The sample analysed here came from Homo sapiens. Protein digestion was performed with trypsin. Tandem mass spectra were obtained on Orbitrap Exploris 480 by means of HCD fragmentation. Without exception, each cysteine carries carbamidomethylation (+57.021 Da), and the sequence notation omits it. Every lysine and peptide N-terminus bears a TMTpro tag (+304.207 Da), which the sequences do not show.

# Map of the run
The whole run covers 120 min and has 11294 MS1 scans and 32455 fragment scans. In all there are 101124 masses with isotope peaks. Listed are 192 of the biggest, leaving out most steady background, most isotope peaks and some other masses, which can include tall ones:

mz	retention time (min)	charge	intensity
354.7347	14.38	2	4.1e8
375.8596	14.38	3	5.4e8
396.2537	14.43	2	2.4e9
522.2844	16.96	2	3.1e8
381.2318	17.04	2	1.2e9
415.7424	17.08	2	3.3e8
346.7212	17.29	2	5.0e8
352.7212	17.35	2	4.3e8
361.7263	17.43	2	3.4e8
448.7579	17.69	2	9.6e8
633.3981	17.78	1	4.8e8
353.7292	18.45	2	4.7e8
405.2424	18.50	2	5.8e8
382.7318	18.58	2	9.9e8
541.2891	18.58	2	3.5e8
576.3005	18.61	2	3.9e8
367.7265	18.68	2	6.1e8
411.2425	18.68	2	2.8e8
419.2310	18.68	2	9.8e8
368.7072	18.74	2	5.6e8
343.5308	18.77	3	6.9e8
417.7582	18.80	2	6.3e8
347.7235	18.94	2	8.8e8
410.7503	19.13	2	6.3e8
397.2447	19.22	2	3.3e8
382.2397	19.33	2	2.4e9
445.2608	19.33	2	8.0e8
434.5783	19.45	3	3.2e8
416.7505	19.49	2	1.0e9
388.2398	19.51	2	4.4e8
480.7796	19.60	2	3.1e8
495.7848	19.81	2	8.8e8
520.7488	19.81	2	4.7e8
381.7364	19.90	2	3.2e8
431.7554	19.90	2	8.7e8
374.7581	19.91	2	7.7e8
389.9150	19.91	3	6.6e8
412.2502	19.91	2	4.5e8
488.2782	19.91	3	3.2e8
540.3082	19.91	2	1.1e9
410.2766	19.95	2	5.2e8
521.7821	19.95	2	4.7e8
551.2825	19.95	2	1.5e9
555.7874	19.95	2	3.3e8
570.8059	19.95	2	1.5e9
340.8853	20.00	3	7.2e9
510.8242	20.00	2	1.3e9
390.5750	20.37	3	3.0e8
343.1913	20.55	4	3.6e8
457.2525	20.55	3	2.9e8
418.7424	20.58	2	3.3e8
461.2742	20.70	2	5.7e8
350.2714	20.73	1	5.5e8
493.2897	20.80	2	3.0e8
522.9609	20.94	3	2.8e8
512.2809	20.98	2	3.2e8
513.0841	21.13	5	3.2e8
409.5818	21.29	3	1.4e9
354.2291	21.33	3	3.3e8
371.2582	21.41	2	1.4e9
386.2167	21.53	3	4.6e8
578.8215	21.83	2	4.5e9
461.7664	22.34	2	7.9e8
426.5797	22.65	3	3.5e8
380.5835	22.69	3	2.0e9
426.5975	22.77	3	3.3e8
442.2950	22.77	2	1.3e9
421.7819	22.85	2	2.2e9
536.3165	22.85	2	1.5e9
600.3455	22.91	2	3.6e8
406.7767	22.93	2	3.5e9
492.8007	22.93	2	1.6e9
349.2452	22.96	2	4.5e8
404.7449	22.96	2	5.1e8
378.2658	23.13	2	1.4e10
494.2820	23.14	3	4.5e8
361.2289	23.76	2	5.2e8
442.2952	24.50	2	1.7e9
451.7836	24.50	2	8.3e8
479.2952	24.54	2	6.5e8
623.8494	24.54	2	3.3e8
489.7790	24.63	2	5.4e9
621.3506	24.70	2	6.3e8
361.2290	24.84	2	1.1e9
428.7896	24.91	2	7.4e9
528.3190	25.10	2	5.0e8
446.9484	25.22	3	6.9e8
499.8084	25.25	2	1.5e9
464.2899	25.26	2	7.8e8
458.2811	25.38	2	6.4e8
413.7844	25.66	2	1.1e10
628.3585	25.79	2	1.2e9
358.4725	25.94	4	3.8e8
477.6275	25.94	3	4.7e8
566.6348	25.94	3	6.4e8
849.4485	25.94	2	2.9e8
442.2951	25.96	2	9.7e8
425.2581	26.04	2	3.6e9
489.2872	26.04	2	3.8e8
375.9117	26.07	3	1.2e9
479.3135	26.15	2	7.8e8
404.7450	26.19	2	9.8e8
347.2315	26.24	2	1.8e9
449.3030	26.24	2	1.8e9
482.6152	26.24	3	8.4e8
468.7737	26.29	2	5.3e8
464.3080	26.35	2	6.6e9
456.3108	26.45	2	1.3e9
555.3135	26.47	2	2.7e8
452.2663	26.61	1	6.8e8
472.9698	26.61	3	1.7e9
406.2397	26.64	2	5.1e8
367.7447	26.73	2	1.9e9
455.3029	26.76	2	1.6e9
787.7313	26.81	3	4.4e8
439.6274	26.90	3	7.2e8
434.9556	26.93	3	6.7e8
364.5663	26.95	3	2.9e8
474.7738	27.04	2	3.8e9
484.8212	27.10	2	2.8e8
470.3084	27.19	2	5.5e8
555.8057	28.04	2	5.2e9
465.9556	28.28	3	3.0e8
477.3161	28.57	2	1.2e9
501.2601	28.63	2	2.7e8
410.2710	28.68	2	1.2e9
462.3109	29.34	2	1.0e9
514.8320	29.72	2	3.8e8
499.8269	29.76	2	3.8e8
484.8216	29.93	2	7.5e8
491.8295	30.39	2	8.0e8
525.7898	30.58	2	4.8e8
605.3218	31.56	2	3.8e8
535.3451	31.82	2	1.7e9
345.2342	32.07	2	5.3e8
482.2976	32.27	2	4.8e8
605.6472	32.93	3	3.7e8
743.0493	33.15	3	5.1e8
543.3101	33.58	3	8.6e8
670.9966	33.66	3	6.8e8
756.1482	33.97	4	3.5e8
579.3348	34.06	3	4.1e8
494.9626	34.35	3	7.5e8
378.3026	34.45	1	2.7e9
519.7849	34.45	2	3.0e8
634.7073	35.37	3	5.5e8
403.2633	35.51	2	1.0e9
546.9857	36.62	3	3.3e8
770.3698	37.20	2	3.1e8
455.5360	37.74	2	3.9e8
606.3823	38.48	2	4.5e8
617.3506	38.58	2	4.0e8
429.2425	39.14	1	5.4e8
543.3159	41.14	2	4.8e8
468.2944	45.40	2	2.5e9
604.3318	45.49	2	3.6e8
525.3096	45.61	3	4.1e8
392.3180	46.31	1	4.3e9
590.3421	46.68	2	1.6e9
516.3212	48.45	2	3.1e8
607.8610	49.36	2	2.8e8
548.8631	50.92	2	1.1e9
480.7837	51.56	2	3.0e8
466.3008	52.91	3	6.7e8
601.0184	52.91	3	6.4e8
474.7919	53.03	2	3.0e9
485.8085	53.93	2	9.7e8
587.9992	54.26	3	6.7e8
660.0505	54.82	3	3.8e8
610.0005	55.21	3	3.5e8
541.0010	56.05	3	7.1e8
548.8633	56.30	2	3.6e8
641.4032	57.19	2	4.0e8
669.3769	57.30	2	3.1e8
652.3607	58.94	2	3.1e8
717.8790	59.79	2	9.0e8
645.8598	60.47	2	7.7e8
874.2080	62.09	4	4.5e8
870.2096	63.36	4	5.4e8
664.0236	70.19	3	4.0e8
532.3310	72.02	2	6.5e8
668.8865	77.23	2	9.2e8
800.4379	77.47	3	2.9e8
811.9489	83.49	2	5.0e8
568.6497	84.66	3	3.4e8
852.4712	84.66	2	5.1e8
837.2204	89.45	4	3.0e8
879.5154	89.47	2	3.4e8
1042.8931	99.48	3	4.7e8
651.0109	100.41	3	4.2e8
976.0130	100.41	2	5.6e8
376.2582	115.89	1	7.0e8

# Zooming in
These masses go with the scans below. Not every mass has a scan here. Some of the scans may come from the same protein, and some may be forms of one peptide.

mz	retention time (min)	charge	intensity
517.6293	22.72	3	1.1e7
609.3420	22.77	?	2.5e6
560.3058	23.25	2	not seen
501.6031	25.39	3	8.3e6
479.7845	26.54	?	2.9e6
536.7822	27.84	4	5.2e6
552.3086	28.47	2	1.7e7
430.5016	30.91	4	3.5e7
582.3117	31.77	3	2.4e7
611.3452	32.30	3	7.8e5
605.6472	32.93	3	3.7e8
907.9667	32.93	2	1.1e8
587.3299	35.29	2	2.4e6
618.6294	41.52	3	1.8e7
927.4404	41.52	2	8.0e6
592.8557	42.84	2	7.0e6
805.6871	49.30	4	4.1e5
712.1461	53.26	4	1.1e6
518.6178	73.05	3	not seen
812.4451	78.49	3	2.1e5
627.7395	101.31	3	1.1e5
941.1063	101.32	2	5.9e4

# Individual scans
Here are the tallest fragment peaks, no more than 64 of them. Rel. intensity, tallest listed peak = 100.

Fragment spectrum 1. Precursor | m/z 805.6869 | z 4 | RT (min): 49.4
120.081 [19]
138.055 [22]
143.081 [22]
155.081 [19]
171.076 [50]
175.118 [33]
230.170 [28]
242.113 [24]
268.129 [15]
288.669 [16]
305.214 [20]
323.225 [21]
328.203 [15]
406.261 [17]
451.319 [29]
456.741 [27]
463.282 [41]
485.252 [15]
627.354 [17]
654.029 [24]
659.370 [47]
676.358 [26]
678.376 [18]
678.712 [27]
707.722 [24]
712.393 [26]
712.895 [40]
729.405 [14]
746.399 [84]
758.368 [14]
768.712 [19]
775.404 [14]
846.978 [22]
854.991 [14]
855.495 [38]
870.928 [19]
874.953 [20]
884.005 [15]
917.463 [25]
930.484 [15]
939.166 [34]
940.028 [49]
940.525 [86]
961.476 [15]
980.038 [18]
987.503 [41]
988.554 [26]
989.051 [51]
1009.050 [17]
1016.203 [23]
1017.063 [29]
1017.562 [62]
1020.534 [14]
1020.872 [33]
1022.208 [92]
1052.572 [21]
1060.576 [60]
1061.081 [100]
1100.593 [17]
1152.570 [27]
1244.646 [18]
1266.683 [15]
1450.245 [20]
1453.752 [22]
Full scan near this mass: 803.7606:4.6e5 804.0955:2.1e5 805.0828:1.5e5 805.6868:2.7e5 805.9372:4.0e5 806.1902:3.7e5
Hits: {"TGP[Oxidation]P[Oxidation]GPSGISGPP[Oxidation]GPP[Oxidation]GPAGKEGLRGPR": "very low, 35%", "none of these": "moderate, 65%"}
Source protein: Collagen alpha-2(I) chain (COL1A2, P08123), if the peptide is right
What each peak is: 175.118 y1 | 242.113 internal GPS | 268.129 internal P[Oxidation]GP | 305.214 whole tag | 328.203 y6++ | 406.261 b1 | 463.282 b2 | 659.370 y17+++ | 678.376 y18+++ | 678.712 y18+++ M+1 | 746.399 b5 | 854.991 y14++ | 930.484 b7 | 940.028 y16++ | 940.525 y16++ M+1 | 980.038 y17-NH3++ | 987.503 b8 | 988.554 y17++ | 989.051 y17++ M+1 | 1017.063 y18++ | 1017.562 y18++ M+1 | 1060.576 y19++ | 1061.081 y19++ M+1 | 1100.593 b9 | 1244.646 b11

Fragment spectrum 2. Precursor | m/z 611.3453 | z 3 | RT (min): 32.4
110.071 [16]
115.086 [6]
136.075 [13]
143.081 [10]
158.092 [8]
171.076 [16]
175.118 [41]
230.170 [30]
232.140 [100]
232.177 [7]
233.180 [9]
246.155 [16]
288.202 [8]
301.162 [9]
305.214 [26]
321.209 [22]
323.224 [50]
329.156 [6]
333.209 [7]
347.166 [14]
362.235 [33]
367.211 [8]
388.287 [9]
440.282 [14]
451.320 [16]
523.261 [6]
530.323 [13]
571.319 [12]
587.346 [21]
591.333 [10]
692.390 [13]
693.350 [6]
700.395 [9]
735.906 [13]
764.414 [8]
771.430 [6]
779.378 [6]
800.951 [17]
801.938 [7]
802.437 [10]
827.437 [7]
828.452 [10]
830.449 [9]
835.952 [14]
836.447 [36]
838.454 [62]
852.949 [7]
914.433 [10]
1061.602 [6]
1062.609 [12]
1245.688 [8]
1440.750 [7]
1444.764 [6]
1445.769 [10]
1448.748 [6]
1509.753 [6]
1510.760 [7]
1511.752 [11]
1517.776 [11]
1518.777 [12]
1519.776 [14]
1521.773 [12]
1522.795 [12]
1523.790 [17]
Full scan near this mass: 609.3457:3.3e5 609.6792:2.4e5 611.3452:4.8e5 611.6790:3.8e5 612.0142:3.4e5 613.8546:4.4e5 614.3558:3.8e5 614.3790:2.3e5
Hits: {"GPAGPSGPAGKDGR": "very high, 99%"}
Source protein: Collagen alpha-2(I) chain (COL1A2, P08123)
What each peak is: 158.092 y1-NH3 | 175.118 y1 | 232.140 y2 | 305.214 whole tag | 329.156 y3-H2O | 347.166 y3 | 362.235 b1 | 530.323 b3 | 587.346 b4 | 735.906 y13++ | 771.430 b6 | 800.951 b12++ | 828.452 b7 | 1061.602 y8 | 1245.688 y10

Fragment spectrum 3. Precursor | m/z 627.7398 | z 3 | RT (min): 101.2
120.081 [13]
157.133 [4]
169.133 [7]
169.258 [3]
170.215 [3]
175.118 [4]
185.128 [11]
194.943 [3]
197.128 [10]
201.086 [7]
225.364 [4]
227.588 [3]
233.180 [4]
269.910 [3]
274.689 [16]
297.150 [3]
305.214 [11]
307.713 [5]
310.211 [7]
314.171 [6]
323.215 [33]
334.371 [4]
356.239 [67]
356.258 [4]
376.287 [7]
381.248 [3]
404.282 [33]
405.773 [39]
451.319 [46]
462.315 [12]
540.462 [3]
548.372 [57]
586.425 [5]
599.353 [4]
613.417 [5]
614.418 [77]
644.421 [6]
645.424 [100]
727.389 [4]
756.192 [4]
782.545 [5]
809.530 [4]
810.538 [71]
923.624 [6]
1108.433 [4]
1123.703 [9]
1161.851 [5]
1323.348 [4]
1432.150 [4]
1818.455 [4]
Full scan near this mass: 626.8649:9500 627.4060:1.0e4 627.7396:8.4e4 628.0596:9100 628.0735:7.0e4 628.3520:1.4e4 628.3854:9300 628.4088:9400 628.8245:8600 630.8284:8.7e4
Hits: {"VPLPVIAELPPK": "very high, 99%"}
Source protein: Immunoglobulin heavy constant mu (IGHM, P01871) (or a close relative)
What each peak is: 157.133 internal IA-CO | 169.133 internal PV-CO | 185.128 internal IA | 197.128 internal PV | 201.086 internal AE | 274.689 y2++ | 305.214 whole tag | 310.211 internal LPV | 314.171 internal IAE | 323.215 y3++ | 376.287 a1 | 381.248 internal PVIA | 404.282 b1 | 451.319 y1 | 548.372 y2 | 586.425 a3 | 614.418 b3 | 645.424 y3 | 782.545 a5 | 810.538 b5 | 923.624 b6 | 1123.703 b8

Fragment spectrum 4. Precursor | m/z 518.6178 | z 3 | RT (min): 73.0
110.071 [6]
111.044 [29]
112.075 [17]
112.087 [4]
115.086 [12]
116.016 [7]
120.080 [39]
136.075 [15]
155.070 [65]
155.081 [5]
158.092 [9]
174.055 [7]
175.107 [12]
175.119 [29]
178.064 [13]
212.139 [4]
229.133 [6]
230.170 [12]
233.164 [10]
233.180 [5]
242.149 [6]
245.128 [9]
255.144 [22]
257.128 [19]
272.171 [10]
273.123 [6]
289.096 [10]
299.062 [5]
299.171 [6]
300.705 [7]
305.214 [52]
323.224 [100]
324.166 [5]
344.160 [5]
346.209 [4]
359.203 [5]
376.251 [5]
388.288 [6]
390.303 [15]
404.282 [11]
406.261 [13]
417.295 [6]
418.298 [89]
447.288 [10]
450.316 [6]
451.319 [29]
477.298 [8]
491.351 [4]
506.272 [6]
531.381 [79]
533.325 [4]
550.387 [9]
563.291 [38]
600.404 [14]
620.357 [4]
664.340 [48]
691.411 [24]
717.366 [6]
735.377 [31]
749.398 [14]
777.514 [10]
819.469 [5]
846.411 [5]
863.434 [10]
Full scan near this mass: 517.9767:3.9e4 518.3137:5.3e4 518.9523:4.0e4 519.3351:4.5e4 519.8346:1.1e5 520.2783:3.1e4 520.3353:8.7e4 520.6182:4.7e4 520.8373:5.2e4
Hits: {"LICQATGFSPR": "very high, 99%"}
Source protein: Immunoglobulin heavy constant mu (IGHM, P01871) (or a close relative)
What each peak is: 112.087 imm R-NH3 | 120.080 imm F | 158.092 y1-NH3 | 175.119 y1 | 245.128 y4-NH3++ | 255.144 y2-NH3 | 272.171 y2 | 289.096 internal CQ | 305.214 whole tag | 359.203 y3 | 390.303 a1 | 418.298 b1 | 506.272 y4 | 531.381 b2 | 563.291 y5 | 664.340 y6 | 691.411 b3 | 717.366 y7-H2O | 735.377 y7 | 819.469 b4 | 846.411 y8-NH3 | 863.434 y8

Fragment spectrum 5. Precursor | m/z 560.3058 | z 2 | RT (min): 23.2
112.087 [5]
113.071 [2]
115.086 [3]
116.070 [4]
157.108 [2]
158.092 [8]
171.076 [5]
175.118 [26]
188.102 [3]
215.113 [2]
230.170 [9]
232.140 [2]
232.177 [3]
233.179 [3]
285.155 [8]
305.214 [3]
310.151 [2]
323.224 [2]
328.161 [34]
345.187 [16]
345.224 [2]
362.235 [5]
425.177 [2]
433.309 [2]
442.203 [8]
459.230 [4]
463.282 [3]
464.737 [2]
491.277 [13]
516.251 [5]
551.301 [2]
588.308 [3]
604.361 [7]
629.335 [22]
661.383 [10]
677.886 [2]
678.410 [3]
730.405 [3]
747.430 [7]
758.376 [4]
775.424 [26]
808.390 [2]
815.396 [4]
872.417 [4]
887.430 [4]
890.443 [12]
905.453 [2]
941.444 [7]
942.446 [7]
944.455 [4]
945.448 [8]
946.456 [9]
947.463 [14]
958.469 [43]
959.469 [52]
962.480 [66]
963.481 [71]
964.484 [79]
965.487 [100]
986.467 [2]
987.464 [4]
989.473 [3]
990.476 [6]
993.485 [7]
Hits: {"GEIGNP[Oxidation]GR": "high, 90%"}
Source protein: Collagen alpha-2(I) chain (COL1A2, P08123)
What each peak is: 112.087 imm R-NH3 | 157.108 y1-H2O | 158.092 y1-NH3 | 175.118 y1 | 215.113 y2-NH3 | 232.140 y2 | 285.155 internal IGN | 305.214 whole tag | 328.161 y3-NH3 | 345.187 y3 | 362.235 b1 | 442.203 y4-NH3 | 459.230 y4 | 463.282 a2 | 491.277 b2 | 516.251 y5 | 551.301 parent-H2O++ | 604.361 b3 | 629.335 y6 | 661.383 b4 | 747.430 a5 | 758.376 y7 | 775.424 b5

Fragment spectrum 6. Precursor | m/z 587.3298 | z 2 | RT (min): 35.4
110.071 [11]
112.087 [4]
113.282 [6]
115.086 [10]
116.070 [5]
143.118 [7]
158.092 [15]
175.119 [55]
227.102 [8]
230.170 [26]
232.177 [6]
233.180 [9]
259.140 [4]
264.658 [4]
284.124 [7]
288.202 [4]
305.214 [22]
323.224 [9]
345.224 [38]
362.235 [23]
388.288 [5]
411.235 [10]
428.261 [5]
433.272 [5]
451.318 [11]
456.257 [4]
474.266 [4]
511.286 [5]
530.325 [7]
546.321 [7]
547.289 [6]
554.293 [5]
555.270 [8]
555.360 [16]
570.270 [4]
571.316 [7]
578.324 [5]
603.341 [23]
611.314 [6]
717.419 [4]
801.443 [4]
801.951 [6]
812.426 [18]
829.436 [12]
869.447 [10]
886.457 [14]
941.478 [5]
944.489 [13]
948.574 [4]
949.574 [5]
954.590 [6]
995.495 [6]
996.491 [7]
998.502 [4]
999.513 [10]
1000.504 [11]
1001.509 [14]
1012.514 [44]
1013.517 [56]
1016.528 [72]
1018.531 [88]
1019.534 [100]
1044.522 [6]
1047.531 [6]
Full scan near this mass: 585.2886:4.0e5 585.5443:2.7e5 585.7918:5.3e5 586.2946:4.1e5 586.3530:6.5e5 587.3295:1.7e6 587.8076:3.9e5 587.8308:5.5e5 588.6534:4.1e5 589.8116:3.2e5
Hits: {"GPSGPQ[Deamidated]GIR": "very high, 98%"}
Source protein: Collagen alpha-2(I) chain (COL1A2, P08123)
What each peak is: 112.087 imm R-NH3 | 158.092 y1-NH3 | 175.119 y1 | 284.124 internal GPQ[Deamidated] | 288.202 y2 | 305.214 whole tag | 345.224 y3 | 362.235 b1 | 456.257 y4-H2O | 474.266 y4 | 546.321 b3 | 554.293 y5-NH3 | 571.316 y5 | 578.324 parent-H2O++ | 603.341 b4 | 611.314 y6-NH3 | 801.443 a6 | 812.426 y8 | 829.436 b6 | 886.457 b7

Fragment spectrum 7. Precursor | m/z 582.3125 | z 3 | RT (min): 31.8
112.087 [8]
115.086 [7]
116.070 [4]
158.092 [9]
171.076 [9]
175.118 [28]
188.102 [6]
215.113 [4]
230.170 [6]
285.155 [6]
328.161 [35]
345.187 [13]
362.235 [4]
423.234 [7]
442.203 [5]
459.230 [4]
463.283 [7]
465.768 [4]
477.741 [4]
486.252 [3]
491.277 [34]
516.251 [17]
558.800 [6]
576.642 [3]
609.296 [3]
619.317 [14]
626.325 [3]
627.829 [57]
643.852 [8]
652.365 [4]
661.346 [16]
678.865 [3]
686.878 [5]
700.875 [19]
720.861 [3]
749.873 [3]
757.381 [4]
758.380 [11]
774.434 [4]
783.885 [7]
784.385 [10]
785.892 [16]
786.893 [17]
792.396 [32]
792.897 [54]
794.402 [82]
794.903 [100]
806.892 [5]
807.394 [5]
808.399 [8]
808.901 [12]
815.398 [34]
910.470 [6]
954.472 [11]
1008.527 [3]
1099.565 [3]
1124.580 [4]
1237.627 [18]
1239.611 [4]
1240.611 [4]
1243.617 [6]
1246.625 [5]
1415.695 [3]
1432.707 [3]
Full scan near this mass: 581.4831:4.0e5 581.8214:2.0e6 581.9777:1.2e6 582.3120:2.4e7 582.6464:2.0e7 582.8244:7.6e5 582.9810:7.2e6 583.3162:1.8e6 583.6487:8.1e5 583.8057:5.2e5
Against scan 5, this peptide measures about 625.32 Da heavier. Shared peaks include that scan's b1, b2, y1, y3, y4, y5 and y7.
Hits: {"GEP[Oxidation]GLRGEIGNP[Oxidation]GR": "moderate, 75%", "none of these": "very low, 25%"}
Source protein: Collagen alpha-2(I) chain (COL1A2, P08123), if the peptide is right
What each peak is: 112.087 imm R-NH3 | 158.092 y1-NH3 | 171.076 internal P[Oxidation]G | 175.118 y1 | 215.113 y2-NH3 | 285.155 internal IGN | 328.161 y3-NH3 | 345.187 y3 | 362.235 b1 | 442.203 y4-NH3 | 459.230 y4 | 463.283 a2 | 465.768 b6++ | 477.741 y9-NH3++ | 486.252 y9++ | 491.277 b2 | 516.251 y5 | 558.800 b8++ | 576.642 parent-NH3+++ | 619.317 y12-NH3++ | 626.325 internal P[Oxidation]GLRGE | 627.829 y12++ | 643.852 b10++ | 661.346 b4 | 700.875 b11++ | 758.380 y7 | 774.434 b5 | 815.398 y8 | 954.472 y9-NH3 | 1099.565 b8-NH3 | 1124.580 y11-NH3 | 1237.627 y12-NH3

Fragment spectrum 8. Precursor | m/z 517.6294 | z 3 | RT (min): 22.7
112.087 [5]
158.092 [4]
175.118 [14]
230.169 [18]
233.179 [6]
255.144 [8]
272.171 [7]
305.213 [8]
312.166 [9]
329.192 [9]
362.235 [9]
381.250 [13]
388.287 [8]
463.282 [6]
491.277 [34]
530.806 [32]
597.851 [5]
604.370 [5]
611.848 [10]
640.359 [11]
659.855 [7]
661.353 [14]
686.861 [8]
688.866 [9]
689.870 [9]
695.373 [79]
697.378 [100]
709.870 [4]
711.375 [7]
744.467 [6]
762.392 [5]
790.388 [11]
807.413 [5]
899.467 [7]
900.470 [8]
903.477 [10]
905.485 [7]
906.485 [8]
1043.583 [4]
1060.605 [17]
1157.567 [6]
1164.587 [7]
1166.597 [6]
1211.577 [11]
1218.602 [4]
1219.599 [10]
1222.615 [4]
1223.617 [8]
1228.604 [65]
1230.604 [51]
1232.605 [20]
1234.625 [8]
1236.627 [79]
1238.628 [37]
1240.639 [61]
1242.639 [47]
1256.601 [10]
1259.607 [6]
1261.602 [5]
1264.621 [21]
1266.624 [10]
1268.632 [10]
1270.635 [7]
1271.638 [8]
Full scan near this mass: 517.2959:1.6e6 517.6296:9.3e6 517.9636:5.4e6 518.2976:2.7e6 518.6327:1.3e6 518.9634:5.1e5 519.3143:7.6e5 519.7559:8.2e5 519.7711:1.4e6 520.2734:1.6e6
Hits: {"GEP[Oxidation]GEKGPR": "moderate, 75%", "none of these": "very low, 25%"}
Source protein: Collagen alpha-2(I) chain (COL1A2, P08123), if the peptide is right
What each peak is: 112.087 imm R-NH3 | 158.092 y1-NH3 | 175.118 y1 | 255.144 y2-NH3 | 272.171 y2 | 305.213 whole tag | 312.166 y3-NH3 | 329.192 y3 | 362.235 b1 | 381.250 y4++ | 463.282 a2 | 491.277 b2 | 530.806 y7++ | 611.848 b6++ | 640.359 b7++ | 744.467 y4-NH3 | 762.392 a5 | 790.388 b5 | 1043.583 y7-NH3 | 1060.605 y7

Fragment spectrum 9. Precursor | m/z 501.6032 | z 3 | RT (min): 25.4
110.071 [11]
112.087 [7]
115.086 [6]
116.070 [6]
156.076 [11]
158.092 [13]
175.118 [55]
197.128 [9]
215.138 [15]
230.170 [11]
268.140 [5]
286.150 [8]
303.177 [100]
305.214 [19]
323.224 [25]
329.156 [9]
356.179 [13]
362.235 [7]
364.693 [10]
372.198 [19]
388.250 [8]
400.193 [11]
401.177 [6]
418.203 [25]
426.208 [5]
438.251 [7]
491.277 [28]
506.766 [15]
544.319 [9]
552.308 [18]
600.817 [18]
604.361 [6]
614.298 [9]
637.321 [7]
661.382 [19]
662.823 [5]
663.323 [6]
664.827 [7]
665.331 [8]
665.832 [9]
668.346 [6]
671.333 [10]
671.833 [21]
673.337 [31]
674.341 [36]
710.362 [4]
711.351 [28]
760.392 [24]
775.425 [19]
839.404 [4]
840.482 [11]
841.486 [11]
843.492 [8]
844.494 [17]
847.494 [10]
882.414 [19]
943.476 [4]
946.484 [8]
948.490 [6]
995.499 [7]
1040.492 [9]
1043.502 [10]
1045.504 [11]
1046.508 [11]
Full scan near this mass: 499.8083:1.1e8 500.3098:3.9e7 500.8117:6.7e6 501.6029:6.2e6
Against scan 5, the neutral mass is about 383.19 Da heavier. Recurring here: scan 5's b1, b2, b3, b4, b5 and y1.
Hits: {"GEIGNPGRDGAR": "very high, 99%"}
Source protein: Collagen alpha-2(I) chain (COL1A2, P08123)
What each peak is: 112.087 imm R-NH3 | 158.092 y1-NH3 | 175.118 y1 | 286.150 y3-NH3 | 303.177 y3 | 305.214 whole tag | 329.156 internal GRD | 356.179 y7-NH3++ | 362.235 b1 | 364.693 y7++ | 400.193 y4-H2O | 401.177 y4-NH3 | 418.203 y4 | 426.208 internal PGRD | 491.277 b2 | 506.766 y10++ | 600.817 b9++ | 604.361 b3 | 614.298 y6-NH3 | 661.382 b4 | 710.362 y7-H2O | 711.351 y7-NH3 | 775.425 b5 | 882.414 y9-NH3 | 995.499 y10-NH3

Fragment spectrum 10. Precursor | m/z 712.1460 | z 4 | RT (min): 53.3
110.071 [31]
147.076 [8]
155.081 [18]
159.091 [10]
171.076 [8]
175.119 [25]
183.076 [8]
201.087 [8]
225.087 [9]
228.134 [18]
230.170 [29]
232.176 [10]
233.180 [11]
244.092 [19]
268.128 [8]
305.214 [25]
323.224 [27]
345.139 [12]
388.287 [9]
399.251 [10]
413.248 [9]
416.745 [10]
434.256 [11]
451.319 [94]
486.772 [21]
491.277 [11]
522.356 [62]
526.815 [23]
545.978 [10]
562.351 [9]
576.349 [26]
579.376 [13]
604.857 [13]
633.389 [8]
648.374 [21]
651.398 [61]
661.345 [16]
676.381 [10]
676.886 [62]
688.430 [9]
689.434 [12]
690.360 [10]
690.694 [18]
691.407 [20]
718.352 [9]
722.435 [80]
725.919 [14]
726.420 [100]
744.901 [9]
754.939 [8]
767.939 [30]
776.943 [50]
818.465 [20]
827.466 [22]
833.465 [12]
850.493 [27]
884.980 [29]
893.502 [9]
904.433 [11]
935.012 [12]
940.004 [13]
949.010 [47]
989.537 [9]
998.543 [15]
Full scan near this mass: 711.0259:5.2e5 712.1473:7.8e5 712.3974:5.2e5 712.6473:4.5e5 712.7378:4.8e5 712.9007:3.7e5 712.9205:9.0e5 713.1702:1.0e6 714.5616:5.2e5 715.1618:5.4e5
Hits: {"EGKQ[Deamidated]VGSGVTTDQVQAEAK": "very high, 99%"}
Source protein: Immunoglobulin heavy constant mu (IGHM, P01871) (or a close relative)
What each peak is: 183.076 internal AE-H2O | 201.087 internal AE | 228.134 internal QV | 244.092 internal DQ | 305.214 whole tag | 345.139 internal TDQ | 416.745 y5-H2O++ | 434.256 b1 | 451.319 y1 | 491.277 b2 | 522.356 y2 | 526.815 b4++ | 562.351 internal KQ[Deamidated] | 576.349 b5++ | 604.857 b6++ | 633.389 y3-H2O | 648.374 b7++ | 651.398 y3 | 676.886 b8++ | 722.435 y4 | 726.420 b9++ | 767.939 b10-H2O++ | 776.943 b10++ | 818.465 b11-H2O++ | 827.466 b11++ | 833.465 y5-NH3 | 850.493 y5 | 884.980 b12++ | 940.004 b13-H2O++ | 949.010 b13++ | 989.537 b14-H2O++ | 998.543 b14++

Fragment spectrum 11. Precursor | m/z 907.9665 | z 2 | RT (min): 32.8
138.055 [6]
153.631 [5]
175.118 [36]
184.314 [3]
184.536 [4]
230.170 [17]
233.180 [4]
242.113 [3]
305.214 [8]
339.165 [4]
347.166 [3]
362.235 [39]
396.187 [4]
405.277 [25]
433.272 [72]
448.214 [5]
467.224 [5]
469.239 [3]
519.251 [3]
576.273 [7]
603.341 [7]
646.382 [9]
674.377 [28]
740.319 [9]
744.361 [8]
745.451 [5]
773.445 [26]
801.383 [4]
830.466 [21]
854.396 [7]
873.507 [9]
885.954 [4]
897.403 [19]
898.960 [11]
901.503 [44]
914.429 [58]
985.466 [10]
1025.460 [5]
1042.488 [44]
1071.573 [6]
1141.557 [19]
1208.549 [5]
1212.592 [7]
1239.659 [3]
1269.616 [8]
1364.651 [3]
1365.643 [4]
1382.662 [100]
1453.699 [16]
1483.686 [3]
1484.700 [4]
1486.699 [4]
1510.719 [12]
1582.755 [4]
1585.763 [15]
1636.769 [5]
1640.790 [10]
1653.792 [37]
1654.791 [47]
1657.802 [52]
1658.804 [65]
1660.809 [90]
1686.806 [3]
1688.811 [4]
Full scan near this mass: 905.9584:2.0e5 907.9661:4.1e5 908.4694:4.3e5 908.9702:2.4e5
Hits: {"GAP[Oxidation]GAVGAP[Oxidation]GPAGATGDR": "high, 90%"}
Source protein: Collagen alpha-2(I) chain (COL1A2, P08123)
What each peak is: 175.118 y1 | 242.113 internal AP[Oxidation]G | 305.214 whole tag | 339.165 internal AP[Oxidation]GP | 347.166 y3 | 362.235 b1 | 396.187 internal P[Oxidation]GPAG | 405.277 a2 | 433.272 b2 | 448.214 y4 | 467.224 internal P[Oxidation]GPAGA | 469.239 internal P[Oxidation]GAVGA | 519.251 y5 | 576.273 y6 | 603.341 b4 | 646.382 a5 | 674.377 b5 | 744.361 y8 | 745.451 a6 | 773.445 b6 | 801.383 y9 | 830.466 b7 | 873.507 a8 | 897.403 y10-NH3 | 898.960 parent-H2O++ | 901.503 b8 | 914.429 y10 | 985.466 y11 | 1025.460 y12-NH3 | 1042.488 y12 | 1071.573 b10 | 1141.557 y13 | 1212.592 y14 | 1239.659 b12 | 1269.616 y15 | 1364.651 y16-H2O | 1365.643 y16-NH3 | 1382.662 y16 | 1453.699 y17

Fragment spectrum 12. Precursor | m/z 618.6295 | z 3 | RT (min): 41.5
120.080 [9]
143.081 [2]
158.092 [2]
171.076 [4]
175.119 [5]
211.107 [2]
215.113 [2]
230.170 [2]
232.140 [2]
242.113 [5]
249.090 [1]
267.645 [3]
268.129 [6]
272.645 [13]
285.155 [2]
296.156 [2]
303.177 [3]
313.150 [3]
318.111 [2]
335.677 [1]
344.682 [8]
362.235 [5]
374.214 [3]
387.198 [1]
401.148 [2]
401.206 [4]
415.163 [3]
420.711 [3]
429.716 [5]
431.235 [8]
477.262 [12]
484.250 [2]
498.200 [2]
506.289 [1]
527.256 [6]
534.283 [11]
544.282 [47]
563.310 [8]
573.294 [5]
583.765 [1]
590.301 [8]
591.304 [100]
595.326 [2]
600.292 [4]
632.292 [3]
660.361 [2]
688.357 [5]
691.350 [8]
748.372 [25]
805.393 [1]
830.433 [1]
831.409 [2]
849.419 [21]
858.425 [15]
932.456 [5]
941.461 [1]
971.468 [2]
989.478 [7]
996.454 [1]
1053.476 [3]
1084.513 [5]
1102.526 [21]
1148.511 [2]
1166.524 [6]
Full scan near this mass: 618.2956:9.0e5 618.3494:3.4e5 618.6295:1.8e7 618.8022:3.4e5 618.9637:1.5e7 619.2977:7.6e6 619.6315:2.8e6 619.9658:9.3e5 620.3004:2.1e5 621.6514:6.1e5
Hits: {"GDGGPP[Oxidation]GM[Oxidation]TGFP[Oxidation]GAAGR": "high, 90%"}
Source protein: Collagen alpha-2(I) chain (COL1A2, P08123)
What each peak is: 120.080 imm F | 143.081 internal AA | 158.092 y1-NH3 | 171.076 internal P[Oxidation]G | 175.119 y1 | 211.107 internal PP[Oxidation] | 215.113 y2-NH3 | 232.140 y2 | 242.113 internal P[Oxidation]GA | 249.090 internal M[Oxidation]T | 268.129 internal GPP[Oxidation] | 272.645 y6++ | 303.177 y3 | 313.150 internal P[Oxidation]GAA | 318.111 internal P[Oxidation]GM[Oxidation] | 362.235 b1 | 374.214 y4 | 415.163 internal PP[Oxidation]GM[Oxidation] | 431.235 y5 | 477.262 b2 | 506.289 a3 | 527.256 y6-NH3 | 534.283 b3 | 544.282 y6 | 563.310 a4 | 573.294 b4-H2O | 583.765 y12++ | 591.304 b4 | 600.292 y13-CH4SO++ | 632.292 y13++ | 660.361 a5 | 688.357 b5 | 691.350 y7 | 748.372 y8 | 830.433 a7 | 831.409 y9-H2O | 849.419 y9 | 858.425 b7 | 932.456 y10-CH4SO | 941.461 b8-CH4SO | 989.478 y11-CH4SO | 996.454 y10 | 1053.476 y11 | 1102.526 y12-CH4SO | 1148.511 y12-H2O | 1166.524 y12

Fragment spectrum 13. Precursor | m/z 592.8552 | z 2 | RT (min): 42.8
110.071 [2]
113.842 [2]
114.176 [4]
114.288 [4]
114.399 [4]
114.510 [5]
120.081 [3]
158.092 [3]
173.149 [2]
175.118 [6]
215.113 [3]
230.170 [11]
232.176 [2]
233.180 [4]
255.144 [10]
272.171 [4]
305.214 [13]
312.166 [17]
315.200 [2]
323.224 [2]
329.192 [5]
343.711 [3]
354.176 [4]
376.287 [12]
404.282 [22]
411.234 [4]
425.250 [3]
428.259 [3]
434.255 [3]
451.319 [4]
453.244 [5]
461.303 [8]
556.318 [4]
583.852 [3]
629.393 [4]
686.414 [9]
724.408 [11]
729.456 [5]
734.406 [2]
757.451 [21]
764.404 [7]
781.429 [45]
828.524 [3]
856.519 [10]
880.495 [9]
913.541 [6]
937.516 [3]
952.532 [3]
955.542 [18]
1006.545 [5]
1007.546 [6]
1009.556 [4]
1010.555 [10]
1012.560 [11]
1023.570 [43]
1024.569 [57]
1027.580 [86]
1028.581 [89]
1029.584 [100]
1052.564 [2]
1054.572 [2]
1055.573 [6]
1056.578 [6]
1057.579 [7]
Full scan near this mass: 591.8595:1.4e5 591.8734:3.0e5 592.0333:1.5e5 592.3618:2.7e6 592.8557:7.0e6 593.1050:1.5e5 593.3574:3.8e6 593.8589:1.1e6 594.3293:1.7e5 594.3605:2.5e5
Hits: {"VGPAGAVGPR": "very high, 99%"}
Source protein: Collagen alpha-2(I) chain (COL1A2, P08123)
What each peak is: 158.092 y1-NH3 | 175.118 y1 | 255.144 y2-NH3 | 272.171 y2 | 305.214 whole tag | 312.166 y3-NH3 | 329.192 y3 | 376.287 a1 | 404.282 b1 | 411.234 y4-NH3 | 428.259 y4 | 453.244 internal PAGAVG | 461.303 b2 | 556.318 y6 | 583.852 parent-H2O++ | 629.393 b4 | 686.414 b5 | 724.408 y8 | 729.456 a6 | 757.451 b6 | 764.404 y9-NH3 | 781.429 y9 | 828.524 a7 | 856.519 b7 | 913.541 b8

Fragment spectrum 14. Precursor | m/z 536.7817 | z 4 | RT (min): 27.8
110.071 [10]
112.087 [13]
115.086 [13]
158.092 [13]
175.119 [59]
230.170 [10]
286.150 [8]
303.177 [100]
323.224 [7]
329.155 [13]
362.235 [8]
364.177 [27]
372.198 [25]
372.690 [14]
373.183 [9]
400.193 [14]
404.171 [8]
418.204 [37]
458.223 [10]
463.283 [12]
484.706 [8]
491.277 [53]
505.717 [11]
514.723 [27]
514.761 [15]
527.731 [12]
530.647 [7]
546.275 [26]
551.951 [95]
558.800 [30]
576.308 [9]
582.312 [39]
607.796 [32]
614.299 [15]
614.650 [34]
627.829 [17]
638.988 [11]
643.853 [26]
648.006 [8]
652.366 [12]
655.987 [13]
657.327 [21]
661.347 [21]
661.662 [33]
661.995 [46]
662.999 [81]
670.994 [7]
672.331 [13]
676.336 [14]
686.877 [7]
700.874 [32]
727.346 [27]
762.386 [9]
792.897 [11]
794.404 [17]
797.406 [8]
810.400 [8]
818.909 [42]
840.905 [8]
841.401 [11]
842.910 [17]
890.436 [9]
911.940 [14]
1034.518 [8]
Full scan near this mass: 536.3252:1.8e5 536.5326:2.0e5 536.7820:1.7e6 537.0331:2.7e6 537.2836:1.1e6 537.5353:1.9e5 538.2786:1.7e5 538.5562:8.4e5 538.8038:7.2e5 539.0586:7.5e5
Compared with scan 5, this peptide measures about 1024.50 Da heavier. The peaks in common include that scan's b1, b2 and y1.
Hits: {"GEP[Oxidation]GLRGEIGNP[Oxidation]GRDGAR": "moderate, 75%", "none of these": "very low, 25%"}
Source protein: Collagen alpha-2(I) chain (COL1A2, P08123), if the peptide is right
What each peak is: 112.087 imm R-NH3 | 158.092 y1-NH3 | 175.119 y1 | 286.150 y3-NH3 | 303.177 y3 | 329.155 internal GRD | 362.235 b1 | 364.177 y7-NH3++ | 372.690 y7++ | 400.193 y4-H2O | 418.204 y4 | 458.223 y9++ | 463.283 a2 | 491.277 b2 | 514.761 y10++ | 551.951 y16+++ | 558.800 b8++ | 576.308 b14+++ | 607.796 y12++ | 614.299 y6-NH3 | 614.650 b15+++ | 643.853 b10++ | 661.347 b4 | 700.874 b11++ | 727.346 y7-NH3 | 762.386 y15-NH3++ | 818.909 y16-NH3++

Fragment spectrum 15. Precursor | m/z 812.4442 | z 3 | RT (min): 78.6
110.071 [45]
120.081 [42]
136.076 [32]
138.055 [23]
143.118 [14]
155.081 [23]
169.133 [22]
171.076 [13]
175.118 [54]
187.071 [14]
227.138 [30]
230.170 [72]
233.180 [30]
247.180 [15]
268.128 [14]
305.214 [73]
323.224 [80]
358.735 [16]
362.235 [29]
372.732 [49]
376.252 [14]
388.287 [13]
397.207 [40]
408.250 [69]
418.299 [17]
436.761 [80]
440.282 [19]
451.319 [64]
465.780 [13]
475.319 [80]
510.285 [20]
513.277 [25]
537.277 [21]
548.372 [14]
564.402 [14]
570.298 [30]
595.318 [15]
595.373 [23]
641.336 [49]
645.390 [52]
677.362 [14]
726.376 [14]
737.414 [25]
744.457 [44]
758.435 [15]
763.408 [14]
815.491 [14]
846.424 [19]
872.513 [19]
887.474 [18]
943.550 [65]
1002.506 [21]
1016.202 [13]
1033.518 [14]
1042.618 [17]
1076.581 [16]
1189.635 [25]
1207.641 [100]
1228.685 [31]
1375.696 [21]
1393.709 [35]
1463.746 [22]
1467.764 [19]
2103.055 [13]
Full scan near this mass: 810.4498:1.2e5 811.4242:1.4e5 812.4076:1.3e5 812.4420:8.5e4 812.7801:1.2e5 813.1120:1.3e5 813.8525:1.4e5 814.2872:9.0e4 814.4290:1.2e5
Hits: {"GLP[Oxidation]GVAGAVGEP[Oxidation]GP[Oxidation]LGIAGPP[Oxidation]GAR": "moderate, 70%", "none of these": "very low, 30%"}
Source protein: Collagen alpha-2(I) chain (COL1A2, P08123), if the peptide is right
What each peak is: 175.118 y1 | 268.128 internal GPP[Oxidation] | 305.214 whole tag | 362.235 b1 | 397.207 internal P[Oxidation]GP[Oxidation]L | 475.319 b2 | 513.277 y5 | 570.298 y6 | 641.336 y7 | 645.390 b4 | 744.457 b5 | 815.491 b6 | 872.513 b7 | 943.550 b8 | 1042.618 b9 | 1207.641 y13 | 1228.685 b11 | 1375.696 y15-H2O | 1393.709 y15

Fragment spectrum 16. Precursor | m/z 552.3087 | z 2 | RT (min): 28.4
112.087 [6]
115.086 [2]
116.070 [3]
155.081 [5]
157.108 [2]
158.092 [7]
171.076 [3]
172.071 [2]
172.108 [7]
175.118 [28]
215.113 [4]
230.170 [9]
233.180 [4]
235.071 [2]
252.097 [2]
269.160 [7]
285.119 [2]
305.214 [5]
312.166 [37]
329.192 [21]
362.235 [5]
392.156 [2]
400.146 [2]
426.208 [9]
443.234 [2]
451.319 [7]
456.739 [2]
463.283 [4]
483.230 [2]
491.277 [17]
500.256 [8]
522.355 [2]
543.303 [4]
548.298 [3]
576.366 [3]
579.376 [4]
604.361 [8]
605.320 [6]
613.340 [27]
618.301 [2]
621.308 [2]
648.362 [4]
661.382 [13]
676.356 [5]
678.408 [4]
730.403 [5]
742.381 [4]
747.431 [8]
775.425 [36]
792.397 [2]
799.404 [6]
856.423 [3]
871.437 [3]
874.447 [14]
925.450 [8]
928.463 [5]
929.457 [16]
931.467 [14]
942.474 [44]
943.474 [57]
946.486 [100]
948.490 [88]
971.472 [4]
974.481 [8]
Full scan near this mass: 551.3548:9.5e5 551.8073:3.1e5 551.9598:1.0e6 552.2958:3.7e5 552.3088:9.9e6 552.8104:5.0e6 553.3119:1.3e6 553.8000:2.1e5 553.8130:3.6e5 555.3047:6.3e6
Relative to scan 5, this peptide measures about 15.99 Da lighter. Shared peaks include scan 5's b1, b2, b3, b4, b5 and y1. Moved by the same mass: that scan's y3 to 329.192, y4 to 443.234, y5 to 500.256, y6 to 613.340, y7 to 742.381.
Hits: {"GEIGNPGR": "very high, 99%"}
Source protein: Collagen alpha-2(I) chain (COL1A2, P08123)
What each peak is: 112.087 imm R-NH3 | 157.108 y1-H2O | 158.092 y1-NH3 | 175.118 y1 | 215.113 y2-NH3 | 305.214 whole tag | 312.166 y3-NH3 | 329.192 y3 | 362.235 b1 | 426.208 y4-NH3 | 443.234 y4 | 463.283 a2 | 483.230 y5-NH3 | 491.277 b2 | 500.256 y5 | 543.303 parent-H2O++ | 576.366 a3 | 604.361 b3 | 613.340 y6 | 661.382 b4 | 742.381 y7 | 747.431 a5 | 775.425 b5

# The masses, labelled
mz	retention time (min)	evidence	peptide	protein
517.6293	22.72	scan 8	GEP[Oxidation]GEKGPR (uncertain)	COL1A2, if the peptide is right
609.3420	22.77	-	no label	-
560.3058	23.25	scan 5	GEIGNP[Oxidation]GR	COL1A2
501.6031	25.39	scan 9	GEIGNPGRDGAR	COL1A2
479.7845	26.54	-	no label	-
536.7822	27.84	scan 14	GEP[Oxidation]GLRGEIGNP[Oxidation]GRDGAR (uncertain)	COL1A2, if the peptide is right
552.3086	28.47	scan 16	GEIGNPGR	COL1A2
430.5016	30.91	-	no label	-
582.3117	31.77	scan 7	GEP[Oxidation]GLRGEIGNP[Oxidation]GR (uncertain)	COL1A2, if the peptide is right
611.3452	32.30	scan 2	GPAGPSGPAGKDGR	COL1A2
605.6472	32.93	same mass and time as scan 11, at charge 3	GAP[Oxidation]GAVGAP[Oxidation]GPAGATGDR	COL1A2
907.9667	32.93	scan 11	GAP[Oxidation]GAVGAP[Oxidation]GPAGATGDR	COL1A2
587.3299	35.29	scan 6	GPSGPQ[Deamidated]GIR	COL1A2
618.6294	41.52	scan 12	GDGGPP[Oxidation]GM[Oxidation]TGFP[Oxidation]GAAGR	COL1A2
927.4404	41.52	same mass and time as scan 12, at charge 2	GDGGPP[Oxidation]GM[Oxidation]TGFP[Oxidation]GAAGR	COL1A2
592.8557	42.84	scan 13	VGPAGAVGPR	COL1A2
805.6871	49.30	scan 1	TGP[Oxidation]P[Oxidation]GPSGISGPP[Oxidation]GPP[Oxidation]GPAGKEGLRGPR (only a guess)	COL1A2, if the peptide is right
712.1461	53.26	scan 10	EGKQ[Deamidated]VGSGVTTDQVQAEAK	IGHM (or a close relative)
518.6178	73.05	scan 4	LICQATGFSPR	IGHM (or a close relative)
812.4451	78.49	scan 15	GLP[Oxidation]GVAGAVGEP[Oxidation]GP[Oxidation]LGIAGPP[Oxidation]GAR (uncertain)	COL1A2, if the peptide is right
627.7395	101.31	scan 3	VPLPVIAELPPK	IGHM (or a close relative)
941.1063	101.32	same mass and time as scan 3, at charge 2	VPLPVIAELPPK	IGHM (or a close relative)

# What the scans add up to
- Scans 2, 5, 6, 9, 11, 12, 13 and 16: 7 peptides of Collagen alpha-2(I) chain (COL1A2, P08123). These scans cover residues 664-693, 778-794, 987-1005 and 1054-1067 of its 1366 residues. Scans 1, 7, 8, 14 and 15 may belong here too.
- Scans 3, 4 and 10: 3 peptides of Immunoglobulin heavy constant mu (IGHM, P01871). These scans cover residues 101-112, 132-142 and 151-169 of its 474 residues. Each could also come from a close relative.